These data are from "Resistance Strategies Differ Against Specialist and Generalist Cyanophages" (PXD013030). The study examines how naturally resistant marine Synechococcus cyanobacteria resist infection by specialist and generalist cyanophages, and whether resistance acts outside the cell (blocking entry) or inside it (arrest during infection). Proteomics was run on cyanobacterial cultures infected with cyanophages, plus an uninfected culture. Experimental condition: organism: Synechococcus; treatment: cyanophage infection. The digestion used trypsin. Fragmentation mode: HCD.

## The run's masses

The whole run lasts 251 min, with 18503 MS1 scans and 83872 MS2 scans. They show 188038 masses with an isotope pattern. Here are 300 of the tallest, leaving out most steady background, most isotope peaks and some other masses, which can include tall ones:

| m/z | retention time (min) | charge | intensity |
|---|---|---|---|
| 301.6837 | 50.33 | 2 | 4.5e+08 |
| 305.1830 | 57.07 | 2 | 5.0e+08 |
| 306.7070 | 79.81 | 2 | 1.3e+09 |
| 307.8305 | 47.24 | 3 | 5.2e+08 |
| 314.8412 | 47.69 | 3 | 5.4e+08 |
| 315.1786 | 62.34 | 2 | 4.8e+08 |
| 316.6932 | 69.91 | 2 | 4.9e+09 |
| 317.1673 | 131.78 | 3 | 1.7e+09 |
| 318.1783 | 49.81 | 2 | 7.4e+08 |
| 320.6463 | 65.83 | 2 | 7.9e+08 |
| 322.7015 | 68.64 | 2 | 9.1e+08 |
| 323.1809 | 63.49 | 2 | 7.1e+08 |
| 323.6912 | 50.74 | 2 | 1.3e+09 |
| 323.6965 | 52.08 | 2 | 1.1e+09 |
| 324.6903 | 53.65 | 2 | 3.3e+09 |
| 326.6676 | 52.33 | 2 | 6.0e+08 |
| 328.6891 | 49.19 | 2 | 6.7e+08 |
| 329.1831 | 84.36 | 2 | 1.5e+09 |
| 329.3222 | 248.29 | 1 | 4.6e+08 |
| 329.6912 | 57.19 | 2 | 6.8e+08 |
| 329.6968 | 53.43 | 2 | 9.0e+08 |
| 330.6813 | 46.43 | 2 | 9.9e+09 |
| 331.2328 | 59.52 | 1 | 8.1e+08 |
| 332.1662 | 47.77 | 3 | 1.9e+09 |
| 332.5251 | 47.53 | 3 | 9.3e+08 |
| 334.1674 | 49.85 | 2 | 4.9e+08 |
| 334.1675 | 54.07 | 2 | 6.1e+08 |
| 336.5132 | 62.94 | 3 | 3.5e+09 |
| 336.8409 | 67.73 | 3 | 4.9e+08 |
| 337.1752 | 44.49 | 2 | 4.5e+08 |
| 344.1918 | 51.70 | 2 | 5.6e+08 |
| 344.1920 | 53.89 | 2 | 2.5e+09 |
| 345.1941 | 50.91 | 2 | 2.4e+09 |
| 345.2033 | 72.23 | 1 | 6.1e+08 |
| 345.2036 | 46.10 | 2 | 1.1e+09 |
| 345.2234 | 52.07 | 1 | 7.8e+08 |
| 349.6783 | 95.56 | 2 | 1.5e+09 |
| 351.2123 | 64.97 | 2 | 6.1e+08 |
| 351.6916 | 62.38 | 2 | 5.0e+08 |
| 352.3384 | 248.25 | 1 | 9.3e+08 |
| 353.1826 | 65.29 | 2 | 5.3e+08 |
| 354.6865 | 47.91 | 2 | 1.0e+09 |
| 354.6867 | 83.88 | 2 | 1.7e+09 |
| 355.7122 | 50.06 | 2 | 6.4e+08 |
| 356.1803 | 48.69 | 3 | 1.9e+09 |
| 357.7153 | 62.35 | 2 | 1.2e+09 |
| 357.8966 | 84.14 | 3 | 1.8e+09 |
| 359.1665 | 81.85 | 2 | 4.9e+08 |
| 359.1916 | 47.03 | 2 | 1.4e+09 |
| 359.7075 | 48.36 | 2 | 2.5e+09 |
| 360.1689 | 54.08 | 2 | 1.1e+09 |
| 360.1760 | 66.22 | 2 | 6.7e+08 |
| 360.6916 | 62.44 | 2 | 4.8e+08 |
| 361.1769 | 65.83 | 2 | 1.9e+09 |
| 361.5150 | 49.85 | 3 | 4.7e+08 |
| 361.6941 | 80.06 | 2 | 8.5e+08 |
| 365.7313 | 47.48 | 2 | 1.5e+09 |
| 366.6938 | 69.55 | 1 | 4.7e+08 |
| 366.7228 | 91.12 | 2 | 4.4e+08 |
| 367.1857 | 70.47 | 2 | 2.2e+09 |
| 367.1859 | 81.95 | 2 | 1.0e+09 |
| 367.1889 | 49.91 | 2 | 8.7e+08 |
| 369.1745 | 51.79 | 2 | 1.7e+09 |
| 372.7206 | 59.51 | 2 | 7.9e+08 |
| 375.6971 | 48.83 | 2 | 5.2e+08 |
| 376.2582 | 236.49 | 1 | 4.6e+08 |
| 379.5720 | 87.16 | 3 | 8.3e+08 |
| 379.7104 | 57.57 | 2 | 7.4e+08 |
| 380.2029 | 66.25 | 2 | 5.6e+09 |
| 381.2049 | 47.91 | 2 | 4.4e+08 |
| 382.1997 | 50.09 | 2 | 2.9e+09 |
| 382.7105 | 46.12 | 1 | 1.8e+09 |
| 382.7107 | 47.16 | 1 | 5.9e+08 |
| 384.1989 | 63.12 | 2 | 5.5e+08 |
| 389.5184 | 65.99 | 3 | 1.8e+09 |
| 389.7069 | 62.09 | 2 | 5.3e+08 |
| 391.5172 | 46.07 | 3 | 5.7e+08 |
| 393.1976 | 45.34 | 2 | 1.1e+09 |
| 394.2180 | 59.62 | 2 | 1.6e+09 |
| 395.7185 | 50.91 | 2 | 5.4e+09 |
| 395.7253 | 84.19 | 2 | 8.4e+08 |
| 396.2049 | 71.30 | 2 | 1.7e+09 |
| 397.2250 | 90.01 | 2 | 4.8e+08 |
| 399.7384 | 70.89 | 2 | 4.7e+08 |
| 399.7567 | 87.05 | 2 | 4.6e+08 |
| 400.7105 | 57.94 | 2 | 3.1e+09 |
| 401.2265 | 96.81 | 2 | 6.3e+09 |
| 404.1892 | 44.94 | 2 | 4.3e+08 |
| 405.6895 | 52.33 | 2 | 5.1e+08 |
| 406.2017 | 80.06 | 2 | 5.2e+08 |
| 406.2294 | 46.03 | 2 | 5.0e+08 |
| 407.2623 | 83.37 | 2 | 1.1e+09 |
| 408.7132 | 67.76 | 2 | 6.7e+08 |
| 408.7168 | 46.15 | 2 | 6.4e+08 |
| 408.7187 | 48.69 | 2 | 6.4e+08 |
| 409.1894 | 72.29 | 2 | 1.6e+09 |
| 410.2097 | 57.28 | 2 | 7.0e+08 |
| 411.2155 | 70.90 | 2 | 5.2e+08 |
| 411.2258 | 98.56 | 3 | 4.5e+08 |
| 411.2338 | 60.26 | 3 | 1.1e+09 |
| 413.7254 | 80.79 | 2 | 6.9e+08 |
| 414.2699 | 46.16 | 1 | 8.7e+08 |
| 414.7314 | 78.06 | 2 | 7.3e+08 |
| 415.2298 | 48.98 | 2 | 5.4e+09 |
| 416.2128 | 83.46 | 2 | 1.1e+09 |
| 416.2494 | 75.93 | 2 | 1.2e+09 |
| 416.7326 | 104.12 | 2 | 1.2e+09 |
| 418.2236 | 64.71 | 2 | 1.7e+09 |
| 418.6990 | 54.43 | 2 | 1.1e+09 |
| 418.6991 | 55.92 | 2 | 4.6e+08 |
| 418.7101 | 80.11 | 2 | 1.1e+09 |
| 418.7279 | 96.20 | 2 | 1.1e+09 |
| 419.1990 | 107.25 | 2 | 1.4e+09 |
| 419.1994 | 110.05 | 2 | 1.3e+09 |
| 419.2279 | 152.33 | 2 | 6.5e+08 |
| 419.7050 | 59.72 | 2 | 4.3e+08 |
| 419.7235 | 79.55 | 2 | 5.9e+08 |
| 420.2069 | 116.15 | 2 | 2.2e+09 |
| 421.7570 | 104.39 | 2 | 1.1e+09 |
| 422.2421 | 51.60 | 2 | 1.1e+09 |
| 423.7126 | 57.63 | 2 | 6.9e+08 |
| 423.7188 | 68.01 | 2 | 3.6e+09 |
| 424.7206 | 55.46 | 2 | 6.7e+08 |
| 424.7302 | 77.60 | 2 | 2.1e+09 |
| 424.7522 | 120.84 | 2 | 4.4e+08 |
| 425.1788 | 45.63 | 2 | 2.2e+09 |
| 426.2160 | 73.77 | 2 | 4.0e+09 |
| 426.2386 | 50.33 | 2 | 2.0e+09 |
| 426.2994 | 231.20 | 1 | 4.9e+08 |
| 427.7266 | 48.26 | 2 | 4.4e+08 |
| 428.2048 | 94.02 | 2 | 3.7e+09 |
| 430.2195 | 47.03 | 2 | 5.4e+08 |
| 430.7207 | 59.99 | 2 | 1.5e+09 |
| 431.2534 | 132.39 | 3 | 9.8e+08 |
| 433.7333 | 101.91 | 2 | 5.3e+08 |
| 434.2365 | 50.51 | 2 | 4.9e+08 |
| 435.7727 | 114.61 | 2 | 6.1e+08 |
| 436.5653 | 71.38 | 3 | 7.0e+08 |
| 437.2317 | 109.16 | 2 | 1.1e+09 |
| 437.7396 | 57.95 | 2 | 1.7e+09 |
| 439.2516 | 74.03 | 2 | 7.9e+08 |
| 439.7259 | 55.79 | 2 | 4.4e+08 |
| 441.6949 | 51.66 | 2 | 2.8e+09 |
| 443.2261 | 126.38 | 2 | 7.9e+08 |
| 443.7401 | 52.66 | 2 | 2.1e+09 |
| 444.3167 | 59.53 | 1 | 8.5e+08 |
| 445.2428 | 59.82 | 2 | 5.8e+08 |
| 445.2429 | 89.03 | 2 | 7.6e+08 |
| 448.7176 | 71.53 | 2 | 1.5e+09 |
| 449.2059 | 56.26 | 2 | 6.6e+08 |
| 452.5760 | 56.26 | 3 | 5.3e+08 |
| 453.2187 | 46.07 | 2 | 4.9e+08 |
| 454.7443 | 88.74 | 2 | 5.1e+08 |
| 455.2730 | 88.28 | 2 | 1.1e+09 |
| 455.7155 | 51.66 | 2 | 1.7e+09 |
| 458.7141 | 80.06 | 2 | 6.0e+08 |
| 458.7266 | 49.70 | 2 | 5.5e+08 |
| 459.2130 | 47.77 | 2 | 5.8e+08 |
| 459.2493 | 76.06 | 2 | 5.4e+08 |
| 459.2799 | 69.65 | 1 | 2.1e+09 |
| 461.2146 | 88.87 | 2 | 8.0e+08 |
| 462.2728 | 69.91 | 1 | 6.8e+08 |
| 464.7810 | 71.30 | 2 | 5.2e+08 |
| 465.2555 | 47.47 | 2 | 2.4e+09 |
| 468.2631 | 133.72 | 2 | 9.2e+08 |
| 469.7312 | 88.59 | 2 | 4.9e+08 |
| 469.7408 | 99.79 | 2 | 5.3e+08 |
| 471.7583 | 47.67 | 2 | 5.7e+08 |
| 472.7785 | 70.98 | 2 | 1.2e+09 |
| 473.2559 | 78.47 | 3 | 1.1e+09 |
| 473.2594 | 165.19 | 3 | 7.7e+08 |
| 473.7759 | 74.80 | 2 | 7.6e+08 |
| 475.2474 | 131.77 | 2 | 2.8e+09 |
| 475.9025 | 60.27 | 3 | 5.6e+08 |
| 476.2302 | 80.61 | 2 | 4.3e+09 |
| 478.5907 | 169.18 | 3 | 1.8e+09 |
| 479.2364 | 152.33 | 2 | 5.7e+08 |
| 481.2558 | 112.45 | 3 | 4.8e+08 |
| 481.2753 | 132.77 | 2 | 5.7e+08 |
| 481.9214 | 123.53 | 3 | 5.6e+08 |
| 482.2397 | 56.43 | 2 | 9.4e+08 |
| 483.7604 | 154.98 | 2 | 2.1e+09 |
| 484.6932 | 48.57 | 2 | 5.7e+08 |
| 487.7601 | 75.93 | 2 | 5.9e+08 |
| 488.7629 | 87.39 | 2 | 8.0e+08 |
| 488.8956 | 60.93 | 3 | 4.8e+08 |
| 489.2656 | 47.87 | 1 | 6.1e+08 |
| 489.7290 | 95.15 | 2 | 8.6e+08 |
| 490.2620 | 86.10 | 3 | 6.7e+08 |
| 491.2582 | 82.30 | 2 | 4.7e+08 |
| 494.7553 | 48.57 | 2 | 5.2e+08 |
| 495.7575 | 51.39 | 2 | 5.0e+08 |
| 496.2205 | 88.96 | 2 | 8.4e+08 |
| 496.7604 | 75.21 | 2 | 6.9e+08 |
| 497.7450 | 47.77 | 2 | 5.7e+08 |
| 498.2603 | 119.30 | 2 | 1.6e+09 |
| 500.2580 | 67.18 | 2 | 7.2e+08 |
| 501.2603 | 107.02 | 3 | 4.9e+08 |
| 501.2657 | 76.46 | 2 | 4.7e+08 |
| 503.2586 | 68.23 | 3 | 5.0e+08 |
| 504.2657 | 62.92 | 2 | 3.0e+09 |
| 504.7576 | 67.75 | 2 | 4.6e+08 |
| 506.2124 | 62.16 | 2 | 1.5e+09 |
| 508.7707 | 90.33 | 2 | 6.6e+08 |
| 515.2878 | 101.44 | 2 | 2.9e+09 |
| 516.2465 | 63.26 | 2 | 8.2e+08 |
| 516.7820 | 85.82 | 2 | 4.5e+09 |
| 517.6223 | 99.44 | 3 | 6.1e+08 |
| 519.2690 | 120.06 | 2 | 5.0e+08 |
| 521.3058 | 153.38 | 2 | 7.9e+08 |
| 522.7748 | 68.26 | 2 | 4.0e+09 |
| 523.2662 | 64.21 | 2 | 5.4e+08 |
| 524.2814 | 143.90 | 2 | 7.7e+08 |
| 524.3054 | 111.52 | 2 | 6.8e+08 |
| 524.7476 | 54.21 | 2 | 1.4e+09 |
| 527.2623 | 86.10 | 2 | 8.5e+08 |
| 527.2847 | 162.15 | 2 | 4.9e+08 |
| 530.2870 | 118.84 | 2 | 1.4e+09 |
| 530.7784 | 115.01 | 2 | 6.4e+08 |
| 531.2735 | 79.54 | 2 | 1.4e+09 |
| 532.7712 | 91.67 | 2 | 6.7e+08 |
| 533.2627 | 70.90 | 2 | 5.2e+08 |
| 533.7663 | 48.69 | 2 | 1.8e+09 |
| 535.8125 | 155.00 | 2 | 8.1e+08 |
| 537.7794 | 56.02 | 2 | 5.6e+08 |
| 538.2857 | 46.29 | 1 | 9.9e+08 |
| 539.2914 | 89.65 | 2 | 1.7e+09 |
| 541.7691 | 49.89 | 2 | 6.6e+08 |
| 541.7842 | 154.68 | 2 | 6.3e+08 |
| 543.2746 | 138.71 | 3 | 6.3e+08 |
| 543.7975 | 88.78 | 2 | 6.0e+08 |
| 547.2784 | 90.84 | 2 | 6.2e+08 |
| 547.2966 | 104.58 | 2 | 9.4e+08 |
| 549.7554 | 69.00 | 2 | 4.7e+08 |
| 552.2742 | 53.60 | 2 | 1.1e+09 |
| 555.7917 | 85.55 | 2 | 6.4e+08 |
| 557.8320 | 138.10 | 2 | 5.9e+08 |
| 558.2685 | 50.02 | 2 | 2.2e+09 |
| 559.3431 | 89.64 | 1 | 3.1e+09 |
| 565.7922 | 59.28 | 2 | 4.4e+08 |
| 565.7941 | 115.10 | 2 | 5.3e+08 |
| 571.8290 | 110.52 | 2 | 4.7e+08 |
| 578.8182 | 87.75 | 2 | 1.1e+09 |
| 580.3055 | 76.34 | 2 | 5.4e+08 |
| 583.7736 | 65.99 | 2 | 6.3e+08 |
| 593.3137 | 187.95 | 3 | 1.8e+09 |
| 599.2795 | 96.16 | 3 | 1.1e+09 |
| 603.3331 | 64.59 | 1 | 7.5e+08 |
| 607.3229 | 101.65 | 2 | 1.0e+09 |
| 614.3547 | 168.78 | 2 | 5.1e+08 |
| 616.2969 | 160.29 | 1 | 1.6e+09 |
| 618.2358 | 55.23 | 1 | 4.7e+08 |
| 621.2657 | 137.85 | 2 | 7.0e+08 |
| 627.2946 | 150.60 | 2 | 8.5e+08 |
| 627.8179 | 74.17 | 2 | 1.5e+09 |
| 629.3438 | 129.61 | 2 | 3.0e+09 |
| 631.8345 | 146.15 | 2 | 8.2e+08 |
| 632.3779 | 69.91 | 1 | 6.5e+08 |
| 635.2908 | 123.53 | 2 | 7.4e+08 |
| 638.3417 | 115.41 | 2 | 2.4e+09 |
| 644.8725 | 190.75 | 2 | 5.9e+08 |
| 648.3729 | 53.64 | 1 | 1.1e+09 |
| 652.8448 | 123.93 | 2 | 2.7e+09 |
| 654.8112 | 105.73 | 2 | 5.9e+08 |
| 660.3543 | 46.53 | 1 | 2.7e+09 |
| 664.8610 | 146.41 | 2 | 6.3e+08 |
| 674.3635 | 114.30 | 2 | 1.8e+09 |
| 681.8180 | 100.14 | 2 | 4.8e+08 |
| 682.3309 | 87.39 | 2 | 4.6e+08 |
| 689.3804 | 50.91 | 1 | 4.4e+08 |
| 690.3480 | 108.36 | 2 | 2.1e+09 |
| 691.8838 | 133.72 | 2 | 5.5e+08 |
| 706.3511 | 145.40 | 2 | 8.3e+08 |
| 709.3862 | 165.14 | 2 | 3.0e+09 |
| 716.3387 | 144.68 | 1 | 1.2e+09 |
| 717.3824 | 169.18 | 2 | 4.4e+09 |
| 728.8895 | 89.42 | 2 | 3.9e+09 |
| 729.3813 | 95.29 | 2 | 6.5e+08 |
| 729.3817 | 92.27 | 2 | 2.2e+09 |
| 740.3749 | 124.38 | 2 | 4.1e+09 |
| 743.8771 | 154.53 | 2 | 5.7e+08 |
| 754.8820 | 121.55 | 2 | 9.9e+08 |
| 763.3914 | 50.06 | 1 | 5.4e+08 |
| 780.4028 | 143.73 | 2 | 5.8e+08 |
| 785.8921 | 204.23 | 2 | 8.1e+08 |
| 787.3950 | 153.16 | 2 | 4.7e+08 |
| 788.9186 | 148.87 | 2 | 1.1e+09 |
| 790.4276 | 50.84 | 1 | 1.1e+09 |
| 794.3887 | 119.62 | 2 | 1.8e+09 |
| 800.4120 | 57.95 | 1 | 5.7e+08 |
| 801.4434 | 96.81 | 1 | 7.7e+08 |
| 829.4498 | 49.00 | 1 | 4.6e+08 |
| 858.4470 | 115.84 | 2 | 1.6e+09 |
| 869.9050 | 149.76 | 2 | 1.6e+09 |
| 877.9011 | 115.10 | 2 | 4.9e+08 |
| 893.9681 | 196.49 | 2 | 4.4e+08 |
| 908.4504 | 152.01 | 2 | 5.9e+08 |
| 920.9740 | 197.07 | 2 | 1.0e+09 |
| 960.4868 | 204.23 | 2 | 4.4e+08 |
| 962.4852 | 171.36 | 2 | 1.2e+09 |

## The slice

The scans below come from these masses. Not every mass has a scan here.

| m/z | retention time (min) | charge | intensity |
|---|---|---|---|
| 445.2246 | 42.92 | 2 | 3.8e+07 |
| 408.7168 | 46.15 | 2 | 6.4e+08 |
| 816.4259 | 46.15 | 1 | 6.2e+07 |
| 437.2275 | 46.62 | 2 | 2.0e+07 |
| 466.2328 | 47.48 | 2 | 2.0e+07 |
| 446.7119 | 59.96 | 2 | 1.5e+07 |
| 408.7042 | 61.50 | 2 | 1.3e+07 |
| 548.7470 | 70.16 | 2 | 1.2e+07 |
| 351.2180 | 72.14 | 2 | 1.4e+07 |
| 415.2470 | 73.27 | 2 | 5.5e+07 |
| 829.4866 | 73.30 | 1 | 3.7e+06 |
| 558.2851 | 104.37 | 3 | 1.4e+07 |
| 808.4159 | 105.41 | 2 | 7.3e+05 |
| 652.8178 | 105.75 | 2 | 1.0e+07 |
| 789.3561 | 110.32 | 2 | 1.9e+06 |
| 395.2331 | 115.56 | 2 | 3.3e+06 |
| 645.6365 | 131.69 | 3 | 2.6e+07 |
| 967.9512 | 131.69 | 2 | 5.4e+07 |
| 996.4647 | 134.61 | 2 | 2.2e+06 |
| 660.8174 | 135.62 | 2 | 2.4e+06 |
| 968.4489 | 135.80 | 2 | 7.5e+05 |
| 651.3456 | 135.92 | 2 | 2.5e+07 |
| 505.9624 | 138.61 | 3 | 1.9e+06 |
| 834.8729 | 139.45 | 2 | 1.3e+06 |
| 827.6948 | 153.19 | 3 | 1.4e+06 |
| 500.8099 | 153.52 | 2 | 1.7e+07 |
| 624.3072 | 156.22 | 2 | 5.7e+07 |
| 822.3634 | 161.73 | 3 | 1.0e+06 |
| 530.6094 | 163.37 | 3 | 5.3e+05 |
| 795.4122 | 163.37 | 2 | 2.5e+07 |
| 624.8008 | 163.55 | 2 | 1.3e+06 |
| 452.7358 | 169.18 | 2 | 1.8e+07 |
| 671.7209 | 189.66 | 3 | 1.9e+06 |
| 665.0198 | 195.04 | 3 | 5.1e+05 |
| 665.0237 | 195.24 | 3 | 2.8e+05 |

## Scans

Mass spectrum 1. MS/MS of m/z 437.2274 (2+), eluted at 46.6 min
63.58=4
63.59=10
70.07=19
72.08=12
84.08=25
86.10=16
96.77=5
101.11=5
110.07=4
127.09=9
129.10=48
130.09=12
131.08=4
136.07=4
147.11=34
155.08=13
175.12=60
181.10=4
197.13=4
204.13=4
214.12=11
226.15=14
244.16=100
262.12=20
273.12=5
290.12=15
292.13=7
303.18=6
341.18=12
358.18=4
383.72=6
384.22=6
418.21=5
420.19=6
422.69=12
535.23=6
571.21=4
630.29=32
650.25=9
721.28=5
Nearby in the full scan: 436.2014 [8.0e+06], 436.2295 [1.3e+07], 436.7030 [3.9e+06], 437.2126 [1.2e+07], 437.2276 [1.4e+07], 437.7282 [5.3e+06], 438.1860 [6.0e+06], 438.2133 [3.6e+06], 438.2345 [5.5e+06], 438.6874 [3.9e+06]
Peak annotations:
147.11,y1
244.16,y2
290.12,b2
418.21,b3
630.29,b5
129.10,y1-H2O
130.09,y1-NH3
226.15,y2-H2O
341.18,y3-H2O
131.08,a1
262.12,a2
70.07,Imm-P
84.08,Imm-K-NH3
101.11,Imm-K
ID: [Carbamidomethyl]-TMKPDPK - 0.30 or TM[Carbamidomethyl]KPDPK - 0.15
Positional isomers that this scan does not fully resolve.

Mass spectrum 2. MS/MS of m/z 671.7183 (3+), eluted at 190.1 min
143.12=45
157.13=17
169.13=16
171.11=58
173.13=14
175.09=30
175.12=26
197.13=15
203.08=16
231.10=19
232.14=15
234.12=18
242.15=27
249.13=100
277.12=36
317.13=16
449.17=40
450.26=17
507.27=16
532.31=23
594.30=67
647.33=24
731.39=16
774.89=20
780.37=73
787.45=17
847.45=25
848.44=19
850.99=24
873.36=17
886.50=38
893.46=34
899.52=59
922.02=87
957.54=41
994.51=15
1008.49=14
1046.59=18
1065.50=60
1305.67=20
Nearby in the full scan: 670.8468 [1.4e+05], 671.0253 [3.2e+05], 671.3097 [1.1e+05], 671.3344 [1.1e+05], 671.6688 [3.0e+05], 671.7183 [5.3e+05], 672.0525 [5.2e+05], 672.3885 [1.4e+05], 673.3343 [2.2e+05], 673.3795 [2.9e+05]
Peak annotations:
532.31,y5
647.33,y6
847.45,y8
994.51,y9
850.99,y15++
886.50,y16++
922.02,y17++
957.54,y18++
171.11,b2
242.15,b3
143.12,a2
ID: VAAAQIRPVLFSLDGSLQK - 0.90

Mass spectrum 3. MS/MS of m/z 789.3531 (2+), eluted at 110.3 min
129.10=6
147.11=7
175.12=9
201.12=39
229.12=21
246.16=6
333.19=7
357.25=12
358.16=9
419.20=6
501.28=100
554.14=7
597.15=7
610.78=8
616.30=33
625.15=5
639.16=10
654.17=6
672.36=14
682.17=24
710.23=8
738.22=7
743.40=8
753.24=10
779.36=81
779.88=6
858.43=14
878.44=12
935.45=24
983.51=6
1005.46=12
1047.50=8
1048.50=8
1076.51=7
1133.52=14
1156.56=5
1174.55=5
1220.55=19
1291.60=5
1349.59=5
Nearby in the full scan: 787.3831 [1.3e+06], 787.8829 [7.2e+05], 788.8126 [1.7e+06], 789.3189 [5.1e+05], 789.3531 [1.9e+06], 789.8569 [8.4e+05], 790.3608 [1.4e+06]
Peak annotations:
147.11,y1
357.25,y3
672.36,y6
743.40,y7
858.43,y8
1005.46,y9
1076.51,y10
1133.52,y11
1220.55,y12
610.78,y12++
1349.59,y13
229.12,b2
358.16,b3
129.10,y1-H2O
1156.56,y12-CH4SO
201.12,a2
ID: DIESGAM[Oxidation]DASNNPLK - 0.90

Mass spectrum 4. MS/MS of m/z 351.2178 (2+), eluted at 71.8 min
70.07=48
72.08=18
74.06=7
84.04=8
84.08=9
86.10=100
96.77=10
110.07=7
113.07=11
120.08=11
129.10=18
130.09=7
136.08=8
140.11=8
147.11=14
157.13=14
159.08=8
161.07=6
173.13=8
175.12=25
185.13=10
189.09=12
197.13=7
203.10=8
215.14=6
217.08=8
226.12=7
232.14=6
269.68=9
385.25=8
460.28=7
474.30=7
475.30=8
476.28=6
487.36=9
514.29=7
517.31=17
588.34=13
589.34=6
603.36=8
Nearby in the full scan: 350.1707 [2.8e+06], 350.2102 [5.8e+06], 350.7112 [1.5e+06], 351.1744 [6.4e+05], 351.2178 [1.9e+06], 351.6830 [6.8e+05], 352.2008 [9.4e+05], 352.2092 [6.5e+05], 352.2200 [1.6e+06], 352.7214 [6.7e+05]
Peak annotations:
175.12,y1
588.34,y6
215.14,b2
197.13,b2-H2O
74.06,Imm-T
86.10,Imm-L/I
ID: LTAAGIR - 0.30

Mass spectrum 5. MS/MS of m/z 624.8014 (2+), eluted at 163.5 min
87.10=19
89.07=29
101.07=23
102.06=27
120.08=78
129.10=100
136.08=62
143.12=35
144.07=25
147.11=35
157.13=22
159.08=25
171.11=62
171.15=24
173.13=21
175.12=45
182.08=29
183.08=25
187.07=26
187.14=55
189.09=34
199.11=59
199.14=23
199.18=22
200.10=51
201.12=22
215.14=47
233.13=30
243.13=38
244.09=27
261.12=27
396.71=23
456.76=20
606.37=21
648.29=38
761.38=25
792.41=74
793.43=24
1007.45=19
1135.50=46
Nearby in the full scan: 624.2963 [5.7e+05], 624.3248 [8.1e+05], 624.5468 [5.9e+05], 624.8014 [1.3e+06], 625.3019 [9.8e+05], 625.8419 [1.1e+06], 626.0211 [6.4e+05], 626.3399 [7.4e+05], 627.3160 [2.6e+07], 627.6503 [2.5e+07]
Peak annotations:
147.11,y1
648.29,y5
761.38,y6
1007.45,y8
1135.50,y10
171.11,b2
129.10,y1-H2O
143.12,a2
102.06,Imm-E
ID: IGAN[Deamidated]MIWDAEK - 0.95

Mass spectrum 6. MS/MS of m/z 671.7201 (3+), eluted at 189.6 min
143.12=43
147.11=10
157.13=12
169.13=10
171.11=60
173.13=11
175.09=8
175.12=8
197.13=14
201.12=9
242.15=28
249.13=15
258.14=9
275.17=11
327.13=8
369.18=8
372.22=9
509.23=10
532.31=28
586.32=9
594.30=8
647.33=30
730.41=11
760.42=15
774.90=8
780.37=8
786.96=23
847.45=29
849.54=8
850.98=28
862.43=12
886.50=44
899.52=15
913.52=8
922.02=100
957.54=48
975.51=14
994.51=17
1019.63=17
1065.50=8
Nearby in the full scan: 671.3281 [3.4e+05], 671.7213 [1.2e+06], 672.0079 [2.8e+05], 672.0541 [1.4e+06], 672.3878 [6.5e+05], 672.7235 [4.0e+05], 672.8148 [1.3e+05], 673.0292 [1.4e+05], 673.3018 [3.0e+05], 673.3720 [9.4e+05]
The same precursor as scan 2 and at about the same time. Recurring here: that scan's y5, y6, y8, y9, y15++, y16++, y17++ and y18++.
Peak annotations:
147.11,y1
275.17,y2
532.31,y5
647.33,y6
760.42,y7
847.45,y8
994.51,y9
730.41,y13++
786.96,y14++
850.98,y15++
886.50,y16++
922.02,y17++
957.54,y18++
171.11,b2
242.15,b3
1019.63,b10
258.14,y2-NH3
913.52,y17-NH3++
143.12,a2
169.13,int. PV-CO
173.13,int. SL-CO
197.13,int. PV
201.12,int. SL
ID: VAAAQIRPVLFSLDGSLQK - 0.99

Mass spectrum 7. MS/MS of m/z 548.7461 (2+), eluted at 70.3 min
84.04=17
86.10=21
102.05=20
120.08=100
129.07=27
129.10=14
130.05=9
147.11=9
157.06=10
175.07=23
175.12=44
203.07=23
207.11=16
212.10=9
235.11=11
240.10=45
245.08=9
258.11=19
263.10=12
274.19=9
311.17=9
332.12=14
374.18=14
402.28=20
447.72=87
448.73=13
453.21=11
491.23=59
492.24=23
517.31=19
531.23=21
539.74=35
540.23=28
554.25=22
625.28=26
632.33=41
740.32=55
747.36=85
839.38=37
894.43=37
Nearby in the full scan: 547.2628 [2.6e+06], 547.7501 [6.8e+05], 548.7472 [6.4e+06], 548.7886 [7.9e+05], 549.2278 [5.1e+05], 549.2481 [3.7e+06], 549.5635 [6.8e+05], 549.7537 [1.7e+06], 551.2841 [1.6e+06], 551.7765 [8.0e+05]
Peak annotations:
175.12,y1
453.21,y3
554.25,y4
625.28,y5
740.32,y6
839.38,y7
258.11,b2
240.10,b2-H2O
102.05,a1
539.74,precursor-H2O++
540.23,precursor-NH3++
84.04,Imm-E-H2O
ID: EQVDATYDR - 0.99

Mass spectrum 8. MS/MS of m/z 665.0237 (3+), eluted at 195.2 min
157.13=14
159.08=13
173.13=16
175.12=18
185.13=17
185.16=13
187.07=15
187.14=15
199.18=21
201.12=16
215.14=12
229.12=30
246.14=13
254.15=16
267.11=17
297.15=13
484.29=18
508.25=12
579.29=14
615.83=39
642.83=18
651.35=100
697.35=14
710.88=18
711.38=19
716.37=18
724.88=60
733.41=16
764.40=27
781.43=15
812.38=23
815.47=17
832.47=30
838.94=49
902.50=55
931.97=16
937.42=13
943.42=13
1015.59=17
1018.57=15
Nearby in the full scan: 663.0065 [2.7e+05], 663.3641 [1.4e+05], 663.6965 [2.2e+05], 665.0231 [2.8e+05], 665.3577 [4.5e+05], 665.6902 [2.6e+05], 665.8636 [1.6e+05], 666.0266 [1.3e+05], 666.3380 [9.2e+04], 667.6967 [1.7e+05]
Peak annotations:
246.14,y2
267.11,b2
508.25,b5
579.29,b6
764.40,b7
615.83,b11++
651.35,b12++
724.88,b13++
781.43,b14++
838.94,b15++
229.12,y2-NH3
642.83,b12-NH3++
716.37,b13-NH3++
157.13,int. AI-CO
159.08,int. EG-CO
185.13,int. AI
187.07,int. EG
ID: HEGAIAK[Carbamidomethyl]PQLQAFLDANL - 0.90

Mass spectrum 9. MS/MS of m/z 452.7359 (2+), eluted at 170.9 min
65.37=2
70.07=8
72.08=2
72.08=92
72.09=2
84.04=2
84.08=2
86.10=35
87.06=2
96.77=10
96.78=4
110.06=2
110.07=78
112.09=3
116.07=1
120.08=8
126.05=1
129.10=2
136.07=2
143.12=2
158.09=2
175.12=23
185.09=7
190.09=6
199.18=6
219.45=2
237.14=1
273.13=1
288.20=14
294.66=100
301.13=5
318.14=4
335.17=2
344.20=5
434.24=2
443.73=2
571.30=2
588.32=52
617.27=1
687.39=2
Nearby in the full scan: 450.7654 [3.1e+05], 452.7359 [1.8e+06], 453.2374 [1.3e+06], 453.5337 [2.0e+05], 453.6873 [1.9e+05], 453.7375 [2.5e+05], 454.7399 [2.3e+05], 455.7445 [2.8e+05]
Peak annotations: -
ID: no reliable match

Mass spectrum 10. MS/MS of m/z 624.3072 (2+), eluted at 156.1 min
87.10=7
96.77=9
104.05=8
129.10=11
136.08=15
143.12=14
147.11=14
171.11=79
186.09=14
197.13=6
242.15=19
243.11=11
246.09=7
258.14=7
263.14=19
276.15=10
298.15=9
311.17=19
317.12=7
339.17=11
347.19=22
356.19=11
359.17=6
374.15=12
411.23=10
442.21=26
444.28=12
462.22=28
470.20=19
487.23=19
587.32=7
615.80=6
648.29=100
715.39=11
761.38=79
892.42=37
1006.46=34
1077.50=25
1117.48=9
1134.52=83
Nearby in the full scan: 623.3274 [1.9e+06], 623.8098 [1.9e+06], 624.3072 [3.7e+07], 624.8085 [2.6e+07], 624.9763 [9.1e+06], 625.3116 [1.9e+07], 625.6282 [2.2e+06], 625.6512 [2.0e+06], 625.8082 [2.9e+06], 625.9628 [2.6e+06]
Against scan 5, the neutral mass is about 0.99 Da lighter. Shared peaks include scan 5's b2, y1, y5 and y6. Moved by the same mass: scan 5's y8 to 1006.46, y10 to 1134.52.
Peak annotations:
147.11,y1
276.15,y2
347.19,y3
462.22,y4
648.29,y5
761.38,y6
892.42,y7
1006.46,y8
1077.50,y9
1134.52,y10
171.11,b2
242.15,b3
356.19,b4
487.23,b5
129.10,y1-H2O
258.14,y2-H2O
1117.48,y10-NH3
339.17,b4-NH3
470.20,b5-NH3
143.12,a2
186.09,int. AN
243.11,int. GAN
246.09,int. NM
317.12,int. ANM
359.17,int. NMI
374.15,int. GANM
104.05,Imm-M
ID: IGANMIWDAEK - 0.99

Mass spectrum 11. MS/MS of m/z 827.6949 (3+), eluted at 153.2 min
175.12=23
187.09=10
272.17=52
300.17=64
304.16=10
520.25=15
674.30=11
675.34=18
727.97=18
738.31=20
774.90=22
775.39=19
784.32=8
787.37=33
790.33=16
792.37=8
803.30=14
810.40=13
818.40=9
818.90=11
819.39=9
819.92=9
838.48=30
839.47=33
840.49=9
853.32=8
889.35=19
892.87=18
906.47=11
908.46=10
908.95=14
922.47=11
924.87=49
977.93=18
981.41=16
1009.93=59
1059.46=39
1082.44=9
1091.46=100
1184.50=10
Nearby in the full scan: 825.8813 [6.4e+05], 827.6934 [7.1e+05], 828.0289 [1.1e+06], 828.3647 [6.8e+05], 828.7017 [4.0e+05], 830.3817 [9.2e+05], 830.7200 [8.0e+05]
Peak annotations:
175.12,y1
304.16,y2
738.31,y6
889.35,y15++
924.87,y16++
981.41,y17++
1009.93,y18++
1091.46,y19++
727.97,y19+++
1184.50,y20++
300.17,b2
520.25,b4
892.87,y16-CH4SO++
977.93,y18-CH4SO++
1059.46,y19-CH4SO++
1082.44,y19-H2O++
272.17,a2
ID: IWYGIATAHDFESHDGM[Oxidation]TEER - 0.99

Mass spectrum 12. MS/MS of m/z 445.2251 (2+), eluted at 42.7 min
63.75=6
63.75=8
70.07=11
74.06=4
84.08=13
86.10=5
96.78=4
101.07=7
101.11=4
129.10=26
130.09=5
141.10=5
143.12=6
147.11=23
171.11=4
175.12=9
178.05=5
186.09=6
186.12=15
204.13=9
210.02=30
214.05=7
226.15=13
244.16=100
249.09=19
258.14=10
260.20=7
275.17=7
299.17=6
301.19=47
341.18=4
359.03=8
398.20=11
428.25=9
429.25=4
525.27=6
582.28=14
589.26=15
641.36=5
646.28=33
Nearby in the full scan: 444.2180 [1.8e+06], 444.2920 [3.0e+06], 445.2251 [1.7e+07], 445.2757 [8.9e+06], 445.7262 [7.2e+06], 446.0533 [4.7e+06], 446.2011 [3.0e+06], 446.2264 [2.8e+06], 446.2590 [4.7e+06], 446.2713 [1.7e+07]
Peak annotations:
147.11,y1
244.16,y2
641.36,y5
249.09,b2
646.28,b5
129.10,y1-H2O
130.09,y1-NH3
226.15,y2-H2O
341.18,y3-H2O
582.28,b5-CH4SO
74.06,a1
398.20,int. K[Carbamidomethyl]PD
70.07,Imm-P
84.08,Imm-K-NH3
101.11,Imm-K
ID: TM[Oxidation]K[Carbamidomethyl]PDPK - 0.30 or TM[Oxidation]KPD[Carbamidomethyl]PK - 0.05
Positional isomers that this scan does not fully resolve.

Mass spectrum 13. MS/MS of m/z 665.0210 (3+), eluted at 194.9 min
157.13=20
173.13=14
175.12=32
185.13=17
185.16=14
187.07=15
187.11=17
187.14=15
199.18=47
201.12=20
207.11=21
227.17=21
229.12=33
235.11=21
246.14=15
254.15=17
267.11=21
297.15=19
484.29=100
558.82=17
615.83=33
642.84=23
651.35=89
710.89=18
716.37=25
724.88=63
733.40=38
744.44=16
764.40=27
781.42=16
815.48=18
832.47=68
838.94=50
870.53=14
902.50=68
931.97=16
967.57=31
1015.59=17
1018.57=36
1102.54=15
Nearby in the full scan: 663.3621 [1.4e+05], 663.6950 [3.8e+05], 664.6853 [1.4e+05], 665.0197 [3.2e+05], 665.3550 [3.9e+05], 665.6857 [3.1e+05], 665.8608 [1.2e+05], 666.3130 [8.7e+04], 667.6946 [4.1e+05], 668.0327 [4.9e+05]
Peak annotations:
246.14,y2
267.11,b2
764.40,b7
615.83,b11++
651.35,b12++
724.88,b13++
781.42,b14++
838.94,b15++
229.12,y2-NH3
642.84,b12-NH3++
716.37,b13-NH3++
ID: HEGAIAK[Carbamidomethyl]PQLQAFLDANL - 0.35

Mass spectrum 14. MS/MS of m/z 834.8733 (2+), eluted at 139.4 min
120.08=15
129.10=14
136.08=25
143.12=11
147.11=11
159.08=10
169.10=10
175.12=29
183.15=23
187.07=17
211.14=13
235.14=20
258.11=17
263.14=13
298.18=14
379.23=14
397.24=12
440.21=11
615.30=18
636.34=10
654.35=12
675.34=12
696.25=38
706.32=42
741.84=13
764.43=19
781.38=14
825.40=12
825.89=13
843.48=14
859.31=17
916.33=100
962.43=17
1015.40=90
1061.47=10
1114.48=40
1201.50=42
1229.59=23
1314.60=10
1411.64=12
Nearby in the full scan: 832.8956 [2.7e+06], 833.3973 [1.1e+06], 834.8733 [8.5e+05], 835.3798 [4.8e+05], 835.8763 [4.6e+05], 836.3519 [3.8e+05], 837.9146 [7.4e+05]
Peak annotations:
175.12,y1
696.25,y6
859.31,y7
916.33,y8
1015.40,y9
1114.48,y10
1201.50,y11
1314.60,y12
1411.64,y13
706.32,y13++
741.84,y14++
187.07,b2
258.11,b3
654.35,b7
636.34,b7-H2O
159.08,a2
169.10,int. AP
183.15,int. PL-CO
211.14,int. PL
298.18,int. PLS
397.24,int. PLSV
136.08,Imm-Y
ID: GEAPLSVVGYGC[Carbamidomethyl]GSC[Carbamidomethyl]R - 0.99

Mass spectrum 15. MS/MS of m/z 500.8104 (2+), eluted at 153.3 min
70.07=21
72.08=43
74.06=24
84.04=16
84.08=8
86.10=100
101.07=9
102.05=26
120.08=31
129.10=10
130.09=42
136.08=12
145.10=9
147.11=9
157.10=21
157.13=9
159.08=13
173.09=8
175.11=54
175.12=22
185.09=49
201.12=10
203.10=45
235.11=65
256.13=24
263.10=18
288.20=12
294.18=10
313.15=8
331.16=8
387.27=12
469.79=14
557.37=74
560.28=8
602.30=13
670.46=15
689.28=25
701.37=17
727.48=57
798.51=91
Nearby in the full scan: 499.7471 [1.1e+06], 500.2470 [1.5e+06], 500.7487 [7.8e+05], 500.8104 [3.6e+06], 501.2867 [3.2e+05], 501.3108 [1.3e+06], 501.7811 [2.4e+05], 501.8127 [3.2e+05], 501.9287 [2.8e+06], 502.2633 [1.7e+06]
Peak annotations:
175.12,y1
288.20,y2
387.27,y3
557.37,y5
670.46,y6
727.48,y7
798.51,y8
203.10,b2
331.16,b4
185.09,b2-H2O
256.13,b3-H2O
313.15,b4-H2O
74.06,a1
175.11,a2
145.10,int. TA-CO
173.09,int. TA
72.08,Imm-V
86.10,Imm-L/I
ID: TTAGLGLVLR - 0.99

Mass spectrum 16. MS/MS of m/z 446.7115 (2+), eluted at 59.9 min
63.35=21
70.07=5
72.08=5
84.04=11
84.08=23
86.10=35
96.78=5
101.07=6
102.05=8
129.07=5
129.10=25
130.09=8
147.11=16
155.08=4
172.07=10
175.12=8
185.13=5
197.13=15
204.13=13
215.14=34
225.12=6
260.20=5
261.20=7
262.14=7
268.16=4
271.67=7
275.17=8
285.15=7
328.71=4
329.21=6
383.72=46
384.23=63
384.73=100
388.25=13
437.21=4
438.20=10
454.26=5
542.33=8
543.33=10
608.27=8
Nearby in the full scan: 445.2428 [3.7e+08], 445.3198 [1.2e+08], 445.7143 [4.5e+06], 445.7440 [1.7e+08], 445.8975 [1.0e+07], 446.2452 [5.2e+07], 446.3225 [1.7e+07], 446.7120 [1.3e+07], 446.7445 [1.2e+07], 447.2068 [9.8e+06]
Peak annotations:
147.11,y1
262.14,y2
608.27,y5
172.07,b2
285.15,b3
129.10,y1-H2O
130.09,y1-NH3
438.20,precursor-NH3++
72.08,Imm-V
84.08,Imm-K-NH3
86.10,Imm-L/I
ID: GNLC[Carbamidomethyl]SVDK - 0.65

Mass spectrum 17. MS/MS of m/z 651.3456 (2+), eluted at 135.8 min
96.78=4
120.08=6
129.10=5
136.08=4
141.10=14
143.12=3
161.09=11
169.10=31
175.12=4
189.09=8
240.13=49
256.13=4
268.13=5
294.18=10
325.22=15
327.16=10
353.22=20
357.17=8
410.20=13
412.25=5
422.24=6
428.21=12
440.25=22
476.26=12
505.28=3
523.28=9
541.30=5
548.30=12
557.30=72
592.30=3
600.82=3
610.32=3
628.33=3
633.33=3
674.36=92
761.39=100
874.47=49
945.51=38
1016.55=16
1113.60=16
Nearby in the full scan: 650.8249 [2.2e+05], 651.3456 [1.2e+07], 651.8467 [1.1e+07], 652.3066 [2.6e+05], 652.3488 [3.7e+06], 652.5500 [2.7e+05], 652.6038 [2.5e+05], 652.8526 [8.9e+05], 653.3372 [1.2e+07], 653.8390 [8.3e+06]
Peak annotations:
175.12,y1
476.26,y4
674.36,y6
761.39,y7
874.47,y8
945.51,y9
1016.55,y10
1113.60,y11
557.30,y11++
600.82,y12++
189.09,b2
357.17,b4
428.21,b5
541.30,b6
628.33,b7
548.30,y11-H2O++
592.30,y12-NH3++
268.13,b3-H2O
410.20,b5-H2O
523.28,b6-H2O
610.32,b7-H2O
161.09,a2
141.10,int. PA-CO
169.10,int. PA
240.13,int. PAA
256.13,int. SPA
327.16,int. SPAA
353.22,int. PAAL
440.25,int. PAALS
120.08,Imm-F
ID: TSPAALSPTPFGR - 0.99

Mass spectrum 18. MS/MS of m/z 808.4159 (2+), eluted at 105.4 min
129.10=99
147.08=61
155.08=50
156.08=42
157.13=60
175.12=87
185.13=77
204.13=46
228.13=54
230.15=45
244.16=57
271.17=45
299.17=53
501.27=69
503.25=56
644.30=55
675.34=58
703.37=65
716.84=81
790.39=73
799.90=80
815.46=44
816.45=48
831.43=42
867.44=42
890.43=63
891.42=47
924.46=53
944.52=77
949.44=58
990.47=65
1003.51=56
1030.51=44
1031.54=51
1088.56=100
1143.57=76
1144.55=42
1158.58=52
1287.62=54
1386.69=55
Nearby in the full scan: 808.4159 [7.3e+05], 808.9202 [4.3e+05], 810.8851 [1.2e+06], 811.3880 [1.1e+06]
Peak annotations:
175.12,y1
1030.51,y9
1158.58,y10
1287.62,y11
1386.69,y12
230.15,b2
799.90,precursor-NH3++
ID: TKVEQQDLGEAIER - 0.90

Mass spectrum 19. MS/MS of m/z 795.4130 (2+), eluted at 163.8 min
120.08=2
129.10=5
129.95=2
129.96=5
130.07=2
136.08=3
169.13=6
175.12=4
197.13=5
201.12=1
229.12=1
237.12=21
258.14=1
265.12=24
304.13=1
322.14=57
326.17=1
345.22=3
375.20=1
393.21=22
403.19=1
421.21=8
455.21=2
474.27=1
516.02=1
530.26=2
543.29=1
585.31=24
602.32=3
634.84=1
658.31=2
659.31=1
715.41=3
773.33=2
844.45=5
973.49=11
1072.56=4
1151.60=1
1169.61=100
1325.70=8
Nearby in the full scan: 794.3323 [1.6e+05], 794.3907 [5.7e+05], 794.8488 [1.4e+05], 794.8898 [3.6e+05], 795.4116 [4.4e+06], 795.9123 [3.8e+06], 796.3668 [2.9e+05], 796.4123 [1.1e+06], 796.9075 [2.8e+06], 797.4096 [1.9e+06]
Peak annotations:
175.12,y1
345.22,y3
474.27,y4
602.32,y5
715.41,y6
844.45,y7
973.49,y8
1072.56,y9
1169.61,y10
585.31,y10++
634.84,y11++
1325.70,y12
265.12,b2
322.14,b3
421.21,b4
1151.60,y10-H2O
304.13,b3-H2O
403.19,b4-H2O
237.12,a2
393.21,a4
169.13,int. VP-CO
197.13,int. VP
201.12,int. VE-CO
229.12,int. VE
326.17,int. PVE
455.21,int. PVEE
136.08,Imm-Y
ID: TYGVPVEEIQEGIR - 0.99

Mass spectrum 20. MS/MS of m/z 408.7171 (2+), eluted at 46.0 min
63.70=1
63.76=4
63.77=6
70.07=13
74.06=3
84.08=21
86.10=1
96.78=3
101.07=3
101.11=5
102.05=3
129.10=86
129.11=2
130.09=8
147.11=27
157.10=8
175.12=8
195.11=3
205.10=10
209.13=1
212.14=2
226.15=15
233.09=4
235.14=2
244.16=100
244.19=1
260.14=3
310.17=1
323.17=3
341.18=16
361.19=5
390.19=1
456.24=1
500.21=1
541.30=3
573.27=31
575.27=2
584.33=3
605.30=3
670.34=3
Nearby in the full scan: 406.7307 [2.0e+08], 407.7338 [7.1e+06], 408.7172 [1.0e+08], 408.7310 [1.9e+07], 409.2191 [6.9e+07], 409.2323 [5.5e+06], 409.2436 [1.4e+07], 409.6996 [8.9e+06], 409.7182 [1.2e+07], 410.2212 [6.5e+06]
Peak annotations:
147.11,y1
244.16,y2
456.24,y4
584.33,y5
233.09,b2
361.19,b3
573.27,b5
129.10,y1-H2O
130.09,y1-NH3
226.15,y2-H2O
341.18,y3-H2O
74.06,a1
205.10,a2
260.14,int. MK
70.07,Imm-P
84.08,Imm-K-NH3
101.11,Imm-K
ID: TMKPDPK - 0.95

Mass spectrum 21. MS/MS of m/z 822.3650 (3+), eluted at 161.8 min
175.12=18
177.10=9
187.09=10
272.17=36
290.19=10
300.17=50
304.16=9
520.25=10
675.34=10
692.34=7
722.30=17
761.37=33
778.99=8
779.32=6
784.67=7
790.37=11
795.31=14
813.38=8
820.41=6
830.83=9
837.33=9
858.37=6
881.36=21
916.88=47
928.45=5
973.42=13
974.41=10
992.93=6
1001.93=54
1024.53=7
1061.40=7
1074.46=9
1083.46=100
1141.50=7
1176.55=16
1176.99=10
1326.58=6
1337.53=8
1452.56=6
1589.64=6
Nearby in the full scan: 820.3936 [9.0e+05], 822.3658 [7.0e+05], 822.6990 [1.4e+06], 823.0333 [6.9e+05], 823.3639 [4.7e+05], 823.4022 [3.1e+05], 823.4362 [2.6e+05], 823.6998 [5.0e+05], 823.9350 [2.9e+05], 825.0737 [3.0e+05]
Compared with scan 11, this peptide measures about 15.99 Da lighter. The peaks in common include scan 11's b2, b4, y1 and y2. Shifted by that mass, divided by the ion's charge: scan 11's y15++ to 881.36, y16++ to 916.88, y17++ to 973.42, y18++ to 1001.93, y19++ to 1083.46.
Peak annotations:
175.12,y1
304.16,y2
837.33,y7
974.41,y8
1337.53,y11
1452.56,y12
795.31,y13++
830.83,y14++
881.36,y15++
916.88,y16++
973.42,y17++
1001.93,y18++
1083.46,y19++
784.67,y20+++
300.17,b2
520.25,b4
992.93,y18-H2O++
1074.46,y19-H2O++
272.17,a2
ID: IWYGIATAHDFESHDGMTEER - 0.99

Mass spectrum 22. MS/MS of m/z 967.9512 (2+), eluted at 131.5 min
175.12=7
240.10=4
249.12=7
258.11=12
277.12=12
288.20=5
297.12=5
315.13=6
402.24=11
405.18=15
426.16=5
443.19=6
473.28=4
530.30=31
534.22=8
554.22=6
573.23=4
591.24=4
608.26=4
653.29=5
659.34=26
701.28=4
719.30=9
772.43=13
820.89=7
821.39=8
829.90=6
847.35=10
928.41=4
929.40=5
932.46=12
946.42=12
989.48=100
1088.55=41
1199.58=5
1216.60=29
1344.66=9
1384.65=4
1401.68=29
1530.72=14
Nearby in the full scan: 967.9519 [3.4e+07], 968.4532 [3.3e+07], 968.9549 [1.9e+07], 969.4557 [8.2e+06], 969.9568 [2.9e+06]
Peak annotations:
175.12,y1
288.20,y2
402.24,y3
473.28,y4
530.30,y5
659.34,y6
772.43,y7
932.46,y8
989.48,y9
1088.55,y10
1216.60,y11
1344.66,y12
1401.68,y13
1530.72,y14
829.90,y15++
277.12,b2
405.18,b3
534.22,b4
591.24,b5
719.30,b6
847.35,b7
946.42,b8
1199.58,y11-NH3
1384.65,y13-NH3
820.89,y15-H2O++
821.39,y15-NH3++
573.23,b5-H2O
701.28,b6-H2O
928.41,b8-H2O
929.40,b8-NH3
249.12,a2
240.10,int. EQ-H2O
258.11,int. EQ
297.12,int. QEG-H2O
315.13,int. QEG
443.19,int. QEGQ
ID: FEQEGQQVGC[Carbamidomethyl]IEGANLR - 0.99

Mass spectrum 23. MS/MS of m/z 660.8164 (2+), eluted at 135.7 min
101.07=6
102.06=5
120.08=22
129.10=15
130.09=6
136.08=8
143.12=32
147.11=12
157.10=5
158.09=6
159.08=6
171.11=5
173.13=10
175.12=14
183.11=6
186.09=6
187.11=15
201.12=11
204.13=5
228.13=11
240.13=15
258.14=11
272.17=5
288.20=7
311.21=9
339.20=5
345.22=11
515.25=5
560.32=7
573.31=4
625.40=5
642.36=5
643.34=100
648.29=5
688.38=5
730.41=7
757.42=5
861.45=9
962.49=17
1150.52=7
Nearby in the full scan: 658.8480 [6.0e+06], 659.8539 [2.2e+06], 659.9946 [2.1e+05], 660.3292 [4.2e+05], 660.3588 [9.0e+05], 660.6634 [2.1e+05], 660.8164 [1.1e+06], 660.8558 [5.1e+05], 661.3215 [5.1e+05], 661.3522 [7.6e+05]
Peak annotations:
147.11,y1
648.29,y5
1150.52,y10
171.11,b1
228.13,b2
129.10,y1-H2O
130.09,y1-NH3
258.14,y2-H2O
143.12,a1
102.06,Imm-E
ID: [Carbamidomethyl]-IGANM[Oxidation]IWDAEK - 0.40

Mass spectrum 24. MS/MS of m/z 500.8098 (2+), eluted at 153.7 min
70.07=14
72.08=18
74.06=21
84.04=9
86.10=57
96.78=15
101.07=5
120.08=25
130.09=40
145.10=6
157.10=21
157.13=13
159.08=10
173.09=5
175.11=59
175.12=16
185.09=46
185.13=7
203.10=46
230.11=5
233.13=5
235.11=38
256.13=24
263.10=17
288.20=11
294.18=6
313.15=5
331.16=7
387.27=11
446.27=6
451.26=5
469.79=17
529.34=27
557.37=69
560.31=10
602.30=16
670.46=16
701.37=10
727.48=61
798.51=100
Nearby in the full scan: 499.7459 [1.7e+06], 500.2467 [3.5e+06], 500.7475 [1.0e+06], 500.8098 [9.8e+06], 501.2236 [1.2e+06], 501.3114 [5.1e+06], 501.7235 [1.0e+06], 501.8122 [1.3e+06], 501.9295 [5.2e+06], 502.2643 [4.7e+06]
The same precursor as scan 15 and at about the same time. Recurring here: that scan's b4, y1, y2, y3, y5, y6, y7 and y8.
Peak annotations:
175.12,y1
288.20,y2
387.27,y3
557.37,y5
670.46,y6
727.48,y7
798.51,y8
203.10,b2
331.16,b4
185.09,b2-H2O
256.13,b3-H2O
313.15,b4-H2O
74.06,a1
175.11,a2
145.10,int. TA-CO
173.09,int. TA
230.11,int. TAG
72.08,Imm-V
86.10,Imm-L/I
ID: TTAGLGLVLR - 0.99

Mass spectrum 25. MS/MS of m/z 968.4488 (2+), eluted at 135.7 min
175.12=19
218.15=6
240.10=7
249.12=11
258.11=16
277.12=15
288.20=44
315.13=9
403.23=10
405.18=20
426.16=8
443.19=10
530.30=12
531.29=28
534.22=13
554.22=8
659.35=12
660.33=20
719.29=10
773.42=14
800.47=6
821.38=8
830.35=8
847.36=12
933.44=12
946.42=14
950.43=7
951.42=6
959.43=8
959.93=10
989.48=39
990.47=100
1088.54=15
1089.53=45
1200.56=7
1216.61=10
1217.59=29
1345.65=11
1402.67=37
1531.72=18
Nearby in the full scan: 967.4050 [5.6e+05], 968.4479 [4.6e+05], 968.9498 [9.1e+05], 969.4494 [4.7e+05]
Relative to scan 22, this peptide measures about 1.00 Da heavier. The peaks in common include that scan's b2, b3, b4, b6, b7, b8, y1 and y2. Moved by the same mass: scan 22's y5 to 531.29, y6 to 660.33, y7 to 773.42, y8 to 933.44, y9 to 990.47.
Peak annotations:
175.12,y1
288.20,y2
403.23,y3
531.29,y5
660.33,y6
773.42,y7
933.44,y8
990.47,y9
1089.53,y10
1217.59,y11
1345.65,y12
1402.67,y13
1531.72,y14
277.12,b2
405.18,b3
534.22,b4
719.29,b6
847.36,b7
946.42,b8
1200.56,y11-NH3
821.38,y15-H2O++
249.12,a2
959.43,precursor-H2O++
959.93,precursor-NH3++
240.10,int. EQ-H2O
258.11,int. EQ
315.13,int. QEG
443.19,int. QEGQ
ID: FEQEGQQVGC[Carbamidomethyl]IEGAN[Deamidated]LR - 0.99

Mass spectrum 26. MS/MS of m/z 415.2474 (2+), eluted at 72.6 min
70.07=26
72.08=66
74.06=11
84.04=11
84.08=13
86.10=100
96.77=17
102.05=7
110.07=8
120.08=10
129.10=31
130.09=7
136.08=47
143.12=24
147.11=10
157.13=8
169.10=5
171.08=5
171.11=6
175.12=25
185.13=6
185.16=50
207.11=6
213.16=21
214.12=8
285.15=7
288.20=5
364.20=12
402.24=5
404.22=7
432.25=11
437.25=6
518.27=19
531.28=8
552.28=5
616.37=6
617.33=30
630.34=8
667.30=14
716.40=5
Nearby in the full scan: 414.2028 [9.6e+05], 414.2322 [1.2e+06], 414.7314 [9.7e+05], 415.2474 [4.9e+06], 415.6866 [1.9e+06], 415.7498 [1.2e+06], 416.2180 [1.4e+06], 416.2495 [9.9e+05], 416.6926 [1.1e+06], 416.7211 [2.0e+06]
Peak annotations:
175.12,y1
404.22,y4
518.27,y5
617.33,y6
716.40,y7
213.16,b2
185.16,a2
214.12,int. VN
285.15,int. VNA
72.08,Imm-V
74.06,Imm-T
86.10,Imm-L/I
ID: LVVNATGR - 0.99

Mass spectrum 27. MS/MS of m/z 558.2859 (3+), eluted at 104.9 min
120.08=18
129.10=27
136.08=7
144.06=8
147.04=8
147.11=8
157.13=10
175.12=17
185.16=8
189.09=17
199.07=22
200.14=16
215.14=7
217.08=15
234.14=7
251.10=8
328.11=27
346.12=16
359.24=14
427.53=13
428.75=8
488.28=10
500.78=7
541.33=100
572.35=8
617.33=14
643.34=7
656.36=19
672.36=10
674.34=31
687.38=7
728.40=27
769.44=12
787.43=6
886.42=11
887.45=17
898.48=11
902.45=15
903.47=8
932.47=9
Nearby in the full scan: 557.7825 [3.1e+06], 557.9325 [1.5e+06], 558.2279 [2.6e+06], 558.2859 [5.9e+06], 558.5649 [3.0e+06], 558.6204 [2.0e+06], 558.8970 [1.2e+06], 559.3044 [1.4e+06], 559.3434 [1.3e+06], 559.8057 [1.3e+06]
Peak annotations:
175.12,y1
488.28,y4
617.33,y5
674.34,y6
787.43,y7
902.45,y8
643.34,b5
886.42,b7
ID: [Carbamidomethyl]-TKVEQQDLGEAIER - 0.35 or TK[Carbamidomethyl]VEQQDLGEAIER - 0.25 or TKVE[Carbamidomethyl]QQDLGEAIER - 0.05
Positional isomers that this scan does not fully resolve.

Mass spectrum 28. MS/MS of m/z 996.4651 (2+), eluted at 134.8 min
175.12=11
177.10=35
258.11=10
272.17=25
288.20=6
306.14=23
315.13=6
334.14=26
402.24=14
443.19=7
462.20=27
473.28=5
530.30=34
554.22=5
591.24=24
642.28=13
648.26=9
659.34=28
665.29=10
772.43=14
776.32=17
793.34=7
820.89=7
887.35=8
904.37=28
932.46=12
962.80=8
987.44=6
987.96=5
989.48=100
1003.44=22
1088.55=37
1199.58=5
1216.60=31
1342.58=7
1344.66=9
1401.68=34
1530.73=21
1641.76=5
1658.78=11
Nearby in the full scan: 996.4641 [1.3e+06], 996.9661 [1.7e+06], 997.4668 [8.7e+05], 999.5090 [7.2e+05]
Against scan 22, the neutral mass is about 57.03 Da heavier. Recurring here: scan 22's y7, y8, y9, y10, y11, y12, y13 and y14. Shifted by that mass: scan 22's b2 to 334.14, b3 to 462.20, b4 to 591.24, b5 to 648.26, b6 to 776.32.
Peak annotations:
175.12,y1
288.20,y2
402.24,y3
473.28,y4
530.30,y5
659.34,y6
772.43,y7
932.46,y8
989.48,y9
1088.55,y10
1216.60,y11
1344.66,y12
1401.68,y13
1530.73,y14
1658.78,y15
334.14,b2
462.20,b3
591.24,b4
648.26,b5
776.32,b6
904.37,b7
1003.44,b8
1199.58,y11-NH3
1641.76,y15-NH3
820.89,y15-H2O++
887.35,b7-NH3
177.10,a1
306.14,a2
258.11,int. EQ
315.13,int. QEG
443.19,int. QEGQ
ID: [Carbamidomethyl]-FEQEGQQVGC[Carbamidomethyl]IEGANLR - 0.65 or FE[Carbamidomethyl]QEGQQVGC[Carbamidomethyl]IEGANLR - 0.10
Positional isomers that this scan does not fully resolve.

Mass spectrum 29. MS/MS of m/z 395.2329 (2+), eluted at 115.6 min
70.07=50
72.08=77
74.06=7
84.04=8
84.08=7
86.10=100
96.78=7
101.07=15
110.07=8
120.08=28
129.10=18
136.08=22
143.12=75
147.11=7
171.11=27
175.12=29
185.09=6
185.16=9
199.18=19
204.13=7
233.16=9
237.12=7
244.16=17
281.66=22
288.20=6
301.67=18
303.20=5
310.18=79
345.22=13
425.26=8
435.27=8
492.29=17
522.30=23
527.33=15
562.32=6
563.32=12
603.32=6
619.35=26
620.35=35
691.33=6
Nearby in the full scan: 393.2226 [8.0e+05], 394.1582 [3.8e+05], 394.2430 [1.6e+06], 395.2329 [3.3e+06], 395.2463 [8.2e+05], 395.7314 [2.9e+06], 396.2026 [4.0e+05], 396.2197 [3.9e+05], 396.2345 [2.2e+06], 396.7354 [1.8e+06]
Peak annotations:
175.12,y1
288.20,y2
435.27,y3
522.30,y4
619.35,y5
310.18,y5++
171.11,b2
143.12,a2
185.09,int. PS
70.07,Imm-P
72.08,Imm-V
86.10,Imm-L/I
120.08,Imm-F
ID: VAPSFLR - 0.98

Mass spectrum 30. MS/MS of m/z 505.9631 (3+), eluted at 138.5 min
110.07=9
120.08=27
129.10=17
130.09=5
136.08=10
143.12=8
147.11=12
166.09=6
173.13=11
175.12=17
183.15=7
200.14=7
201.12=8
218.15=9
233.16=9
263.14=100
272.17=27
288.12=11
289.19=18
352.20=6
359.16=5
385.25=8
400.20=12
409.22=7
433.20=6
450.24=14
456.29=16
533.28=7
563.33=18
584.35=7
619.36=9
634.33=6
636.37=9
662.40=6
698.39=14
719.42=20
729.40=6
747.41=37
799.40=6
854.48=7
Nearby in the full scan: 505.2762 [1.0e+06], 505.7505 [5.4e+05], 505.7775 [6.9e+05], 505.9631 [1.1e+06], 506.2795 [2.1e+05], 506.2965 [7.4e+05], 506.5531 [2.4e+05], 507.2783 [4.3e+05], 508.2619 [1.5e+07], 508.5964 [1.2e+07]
Peak annotations:
175.12,y1
272.17,y2
385.25,y3
456.29,y4
584.35,y5
698.39,y6
854.48,y8
450.24,b4
563.33,b5
662.40,b6
719.42,b7
110.07,Imm-H
ID: HAQLLVGVNQAIPR - 0.99

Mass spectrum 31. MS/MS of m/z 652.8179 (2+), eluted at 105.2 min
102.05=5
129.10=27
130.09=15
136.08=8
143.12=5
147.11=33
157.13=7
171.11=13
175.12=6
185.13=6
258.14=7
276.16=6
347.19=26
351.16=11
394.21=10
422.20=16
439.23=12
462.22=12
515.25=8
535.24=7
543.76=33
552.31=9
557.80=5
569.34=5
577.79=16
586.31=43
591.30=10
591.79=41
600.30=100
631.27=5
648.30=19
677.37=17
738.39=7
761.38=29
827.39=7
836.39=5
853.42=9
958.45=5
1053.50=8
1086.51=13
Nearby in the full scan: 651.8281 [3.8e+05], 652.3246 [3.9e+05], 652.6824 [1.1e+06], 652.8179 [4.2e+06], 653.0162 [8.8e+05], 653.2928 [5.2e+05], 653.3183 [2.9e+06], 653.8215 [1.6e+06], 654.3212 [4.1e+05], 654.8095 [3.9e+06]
Peak annotations:
147.11,y1
276.16,y2
347.19,y3
462.22,y4
648.30,y5
761.38,y6
171.11,b1
958.45,b8
129.10,y1-H2O
130.09,y1-NH3
258.14,y2-H2O
631.27,y5-NH3
143.12,a1
102.05,Imm-E
ID: [Carbamidomethyl]-IGANMIWDAEK - 0.40 or IGANM[Carbamidomethyl]IWDAEK - 0.35
Positional isomers that this scan does not fully resolve.

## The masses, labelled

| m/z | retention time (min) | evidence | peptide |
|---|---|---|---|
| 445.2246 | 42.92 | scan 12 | TM[Oxidation]K[Carbamidomethyl]PDPK (only a guess) |
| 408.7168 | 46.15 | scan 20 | TMKPDPK |
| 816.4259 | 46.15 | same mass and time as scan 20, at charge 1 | TMKPDPK |
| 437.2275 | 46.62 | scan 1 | [Carbamidomethyl]-TMKPDPK (only a guess) |
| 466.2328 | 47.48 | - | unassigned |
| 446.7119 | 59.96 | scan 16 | GNLC[Carbamidomethyl]SVDK (uncertain) |
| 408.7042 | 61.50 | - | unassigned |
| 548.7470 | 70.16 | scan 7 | EQVDATYDR |
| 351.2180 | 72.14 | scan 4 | LTAAGIR (only a guess) |
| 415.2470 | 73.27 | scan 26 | LVVNATGR |
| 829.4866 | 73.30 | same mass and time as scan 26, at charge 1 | LVVNATGR |
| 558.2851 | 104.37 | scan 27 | [Carbamidomethyl]-TKVEQQDLGEAIER (only a guess) |
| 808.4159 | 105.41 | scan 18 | TKVEQQDLGEAIER |
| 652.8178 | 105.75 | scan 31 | [Carbamidomethyl]-IGANMIWDAEK (only a guess) |
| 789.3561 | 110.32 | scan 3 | DIESGAM[Oxidation]DASNNPLK |
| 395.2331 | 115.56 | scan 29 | VAPSFLR |
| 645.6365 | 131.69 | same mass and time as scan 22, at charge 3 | FEQEGQQVGC[Carbamidomethyl]IEGANLR |
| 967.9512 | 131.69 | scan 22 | FEQEGQQVGC[Carbamidomethyl]IEGANLR |
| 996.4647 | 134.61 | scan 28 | [Carbamidomethyl]-FEQEGQQVGC[Carbamidomethyl]IEGANLR (uncertain) |
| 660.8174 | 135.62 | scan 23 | [Carbamidomethyl]-IGANM[Oxidation]IWDAEK (only a guess) |
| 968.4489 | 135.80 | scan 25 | FEQEGQQVGC[Carbamidomethyl]IEGAN[Deamidated]LR |
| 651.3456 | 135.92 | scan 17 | TSPAALSPTPFGR |
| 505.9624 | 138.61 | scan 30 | HAQLLVGVNQAIPR |
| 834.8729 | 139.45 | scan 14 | GEAPLSVVGYGC[Carbamidomethyl]GSC[Carbamidomethyl]R |
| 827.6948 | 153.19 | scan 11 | IWYGIATAHDFESHDGM[Oxidation]TEER |
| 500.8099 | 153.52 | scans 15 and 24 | TTAGLGLVLR |
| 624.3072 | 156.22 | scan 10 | IGANMIWDAEK |
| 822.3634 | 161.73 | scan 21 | IWYGIATAHDFESHDGMTEER |
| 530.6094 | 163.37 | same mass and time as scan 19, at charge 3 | TYGVPVEEIQEGIR |
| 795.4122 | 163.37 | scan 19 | TYGVPVEEIQEGIR |
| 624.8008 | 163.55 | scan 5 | IGAN[Deamidated]MIWDAEK |
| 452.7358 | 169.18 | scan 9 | unassigned |
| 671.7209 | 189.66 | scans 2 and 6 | VAAAQIRPVLFSLDGSLQK |
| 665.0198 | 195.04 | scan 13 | HEGAIAK[Carbamidomethyl]PQLQAFLDANL (only a guess) |
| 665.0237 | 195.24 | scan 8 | HEGAIAK[Carbamidomethyl]PQLQAFLDANL |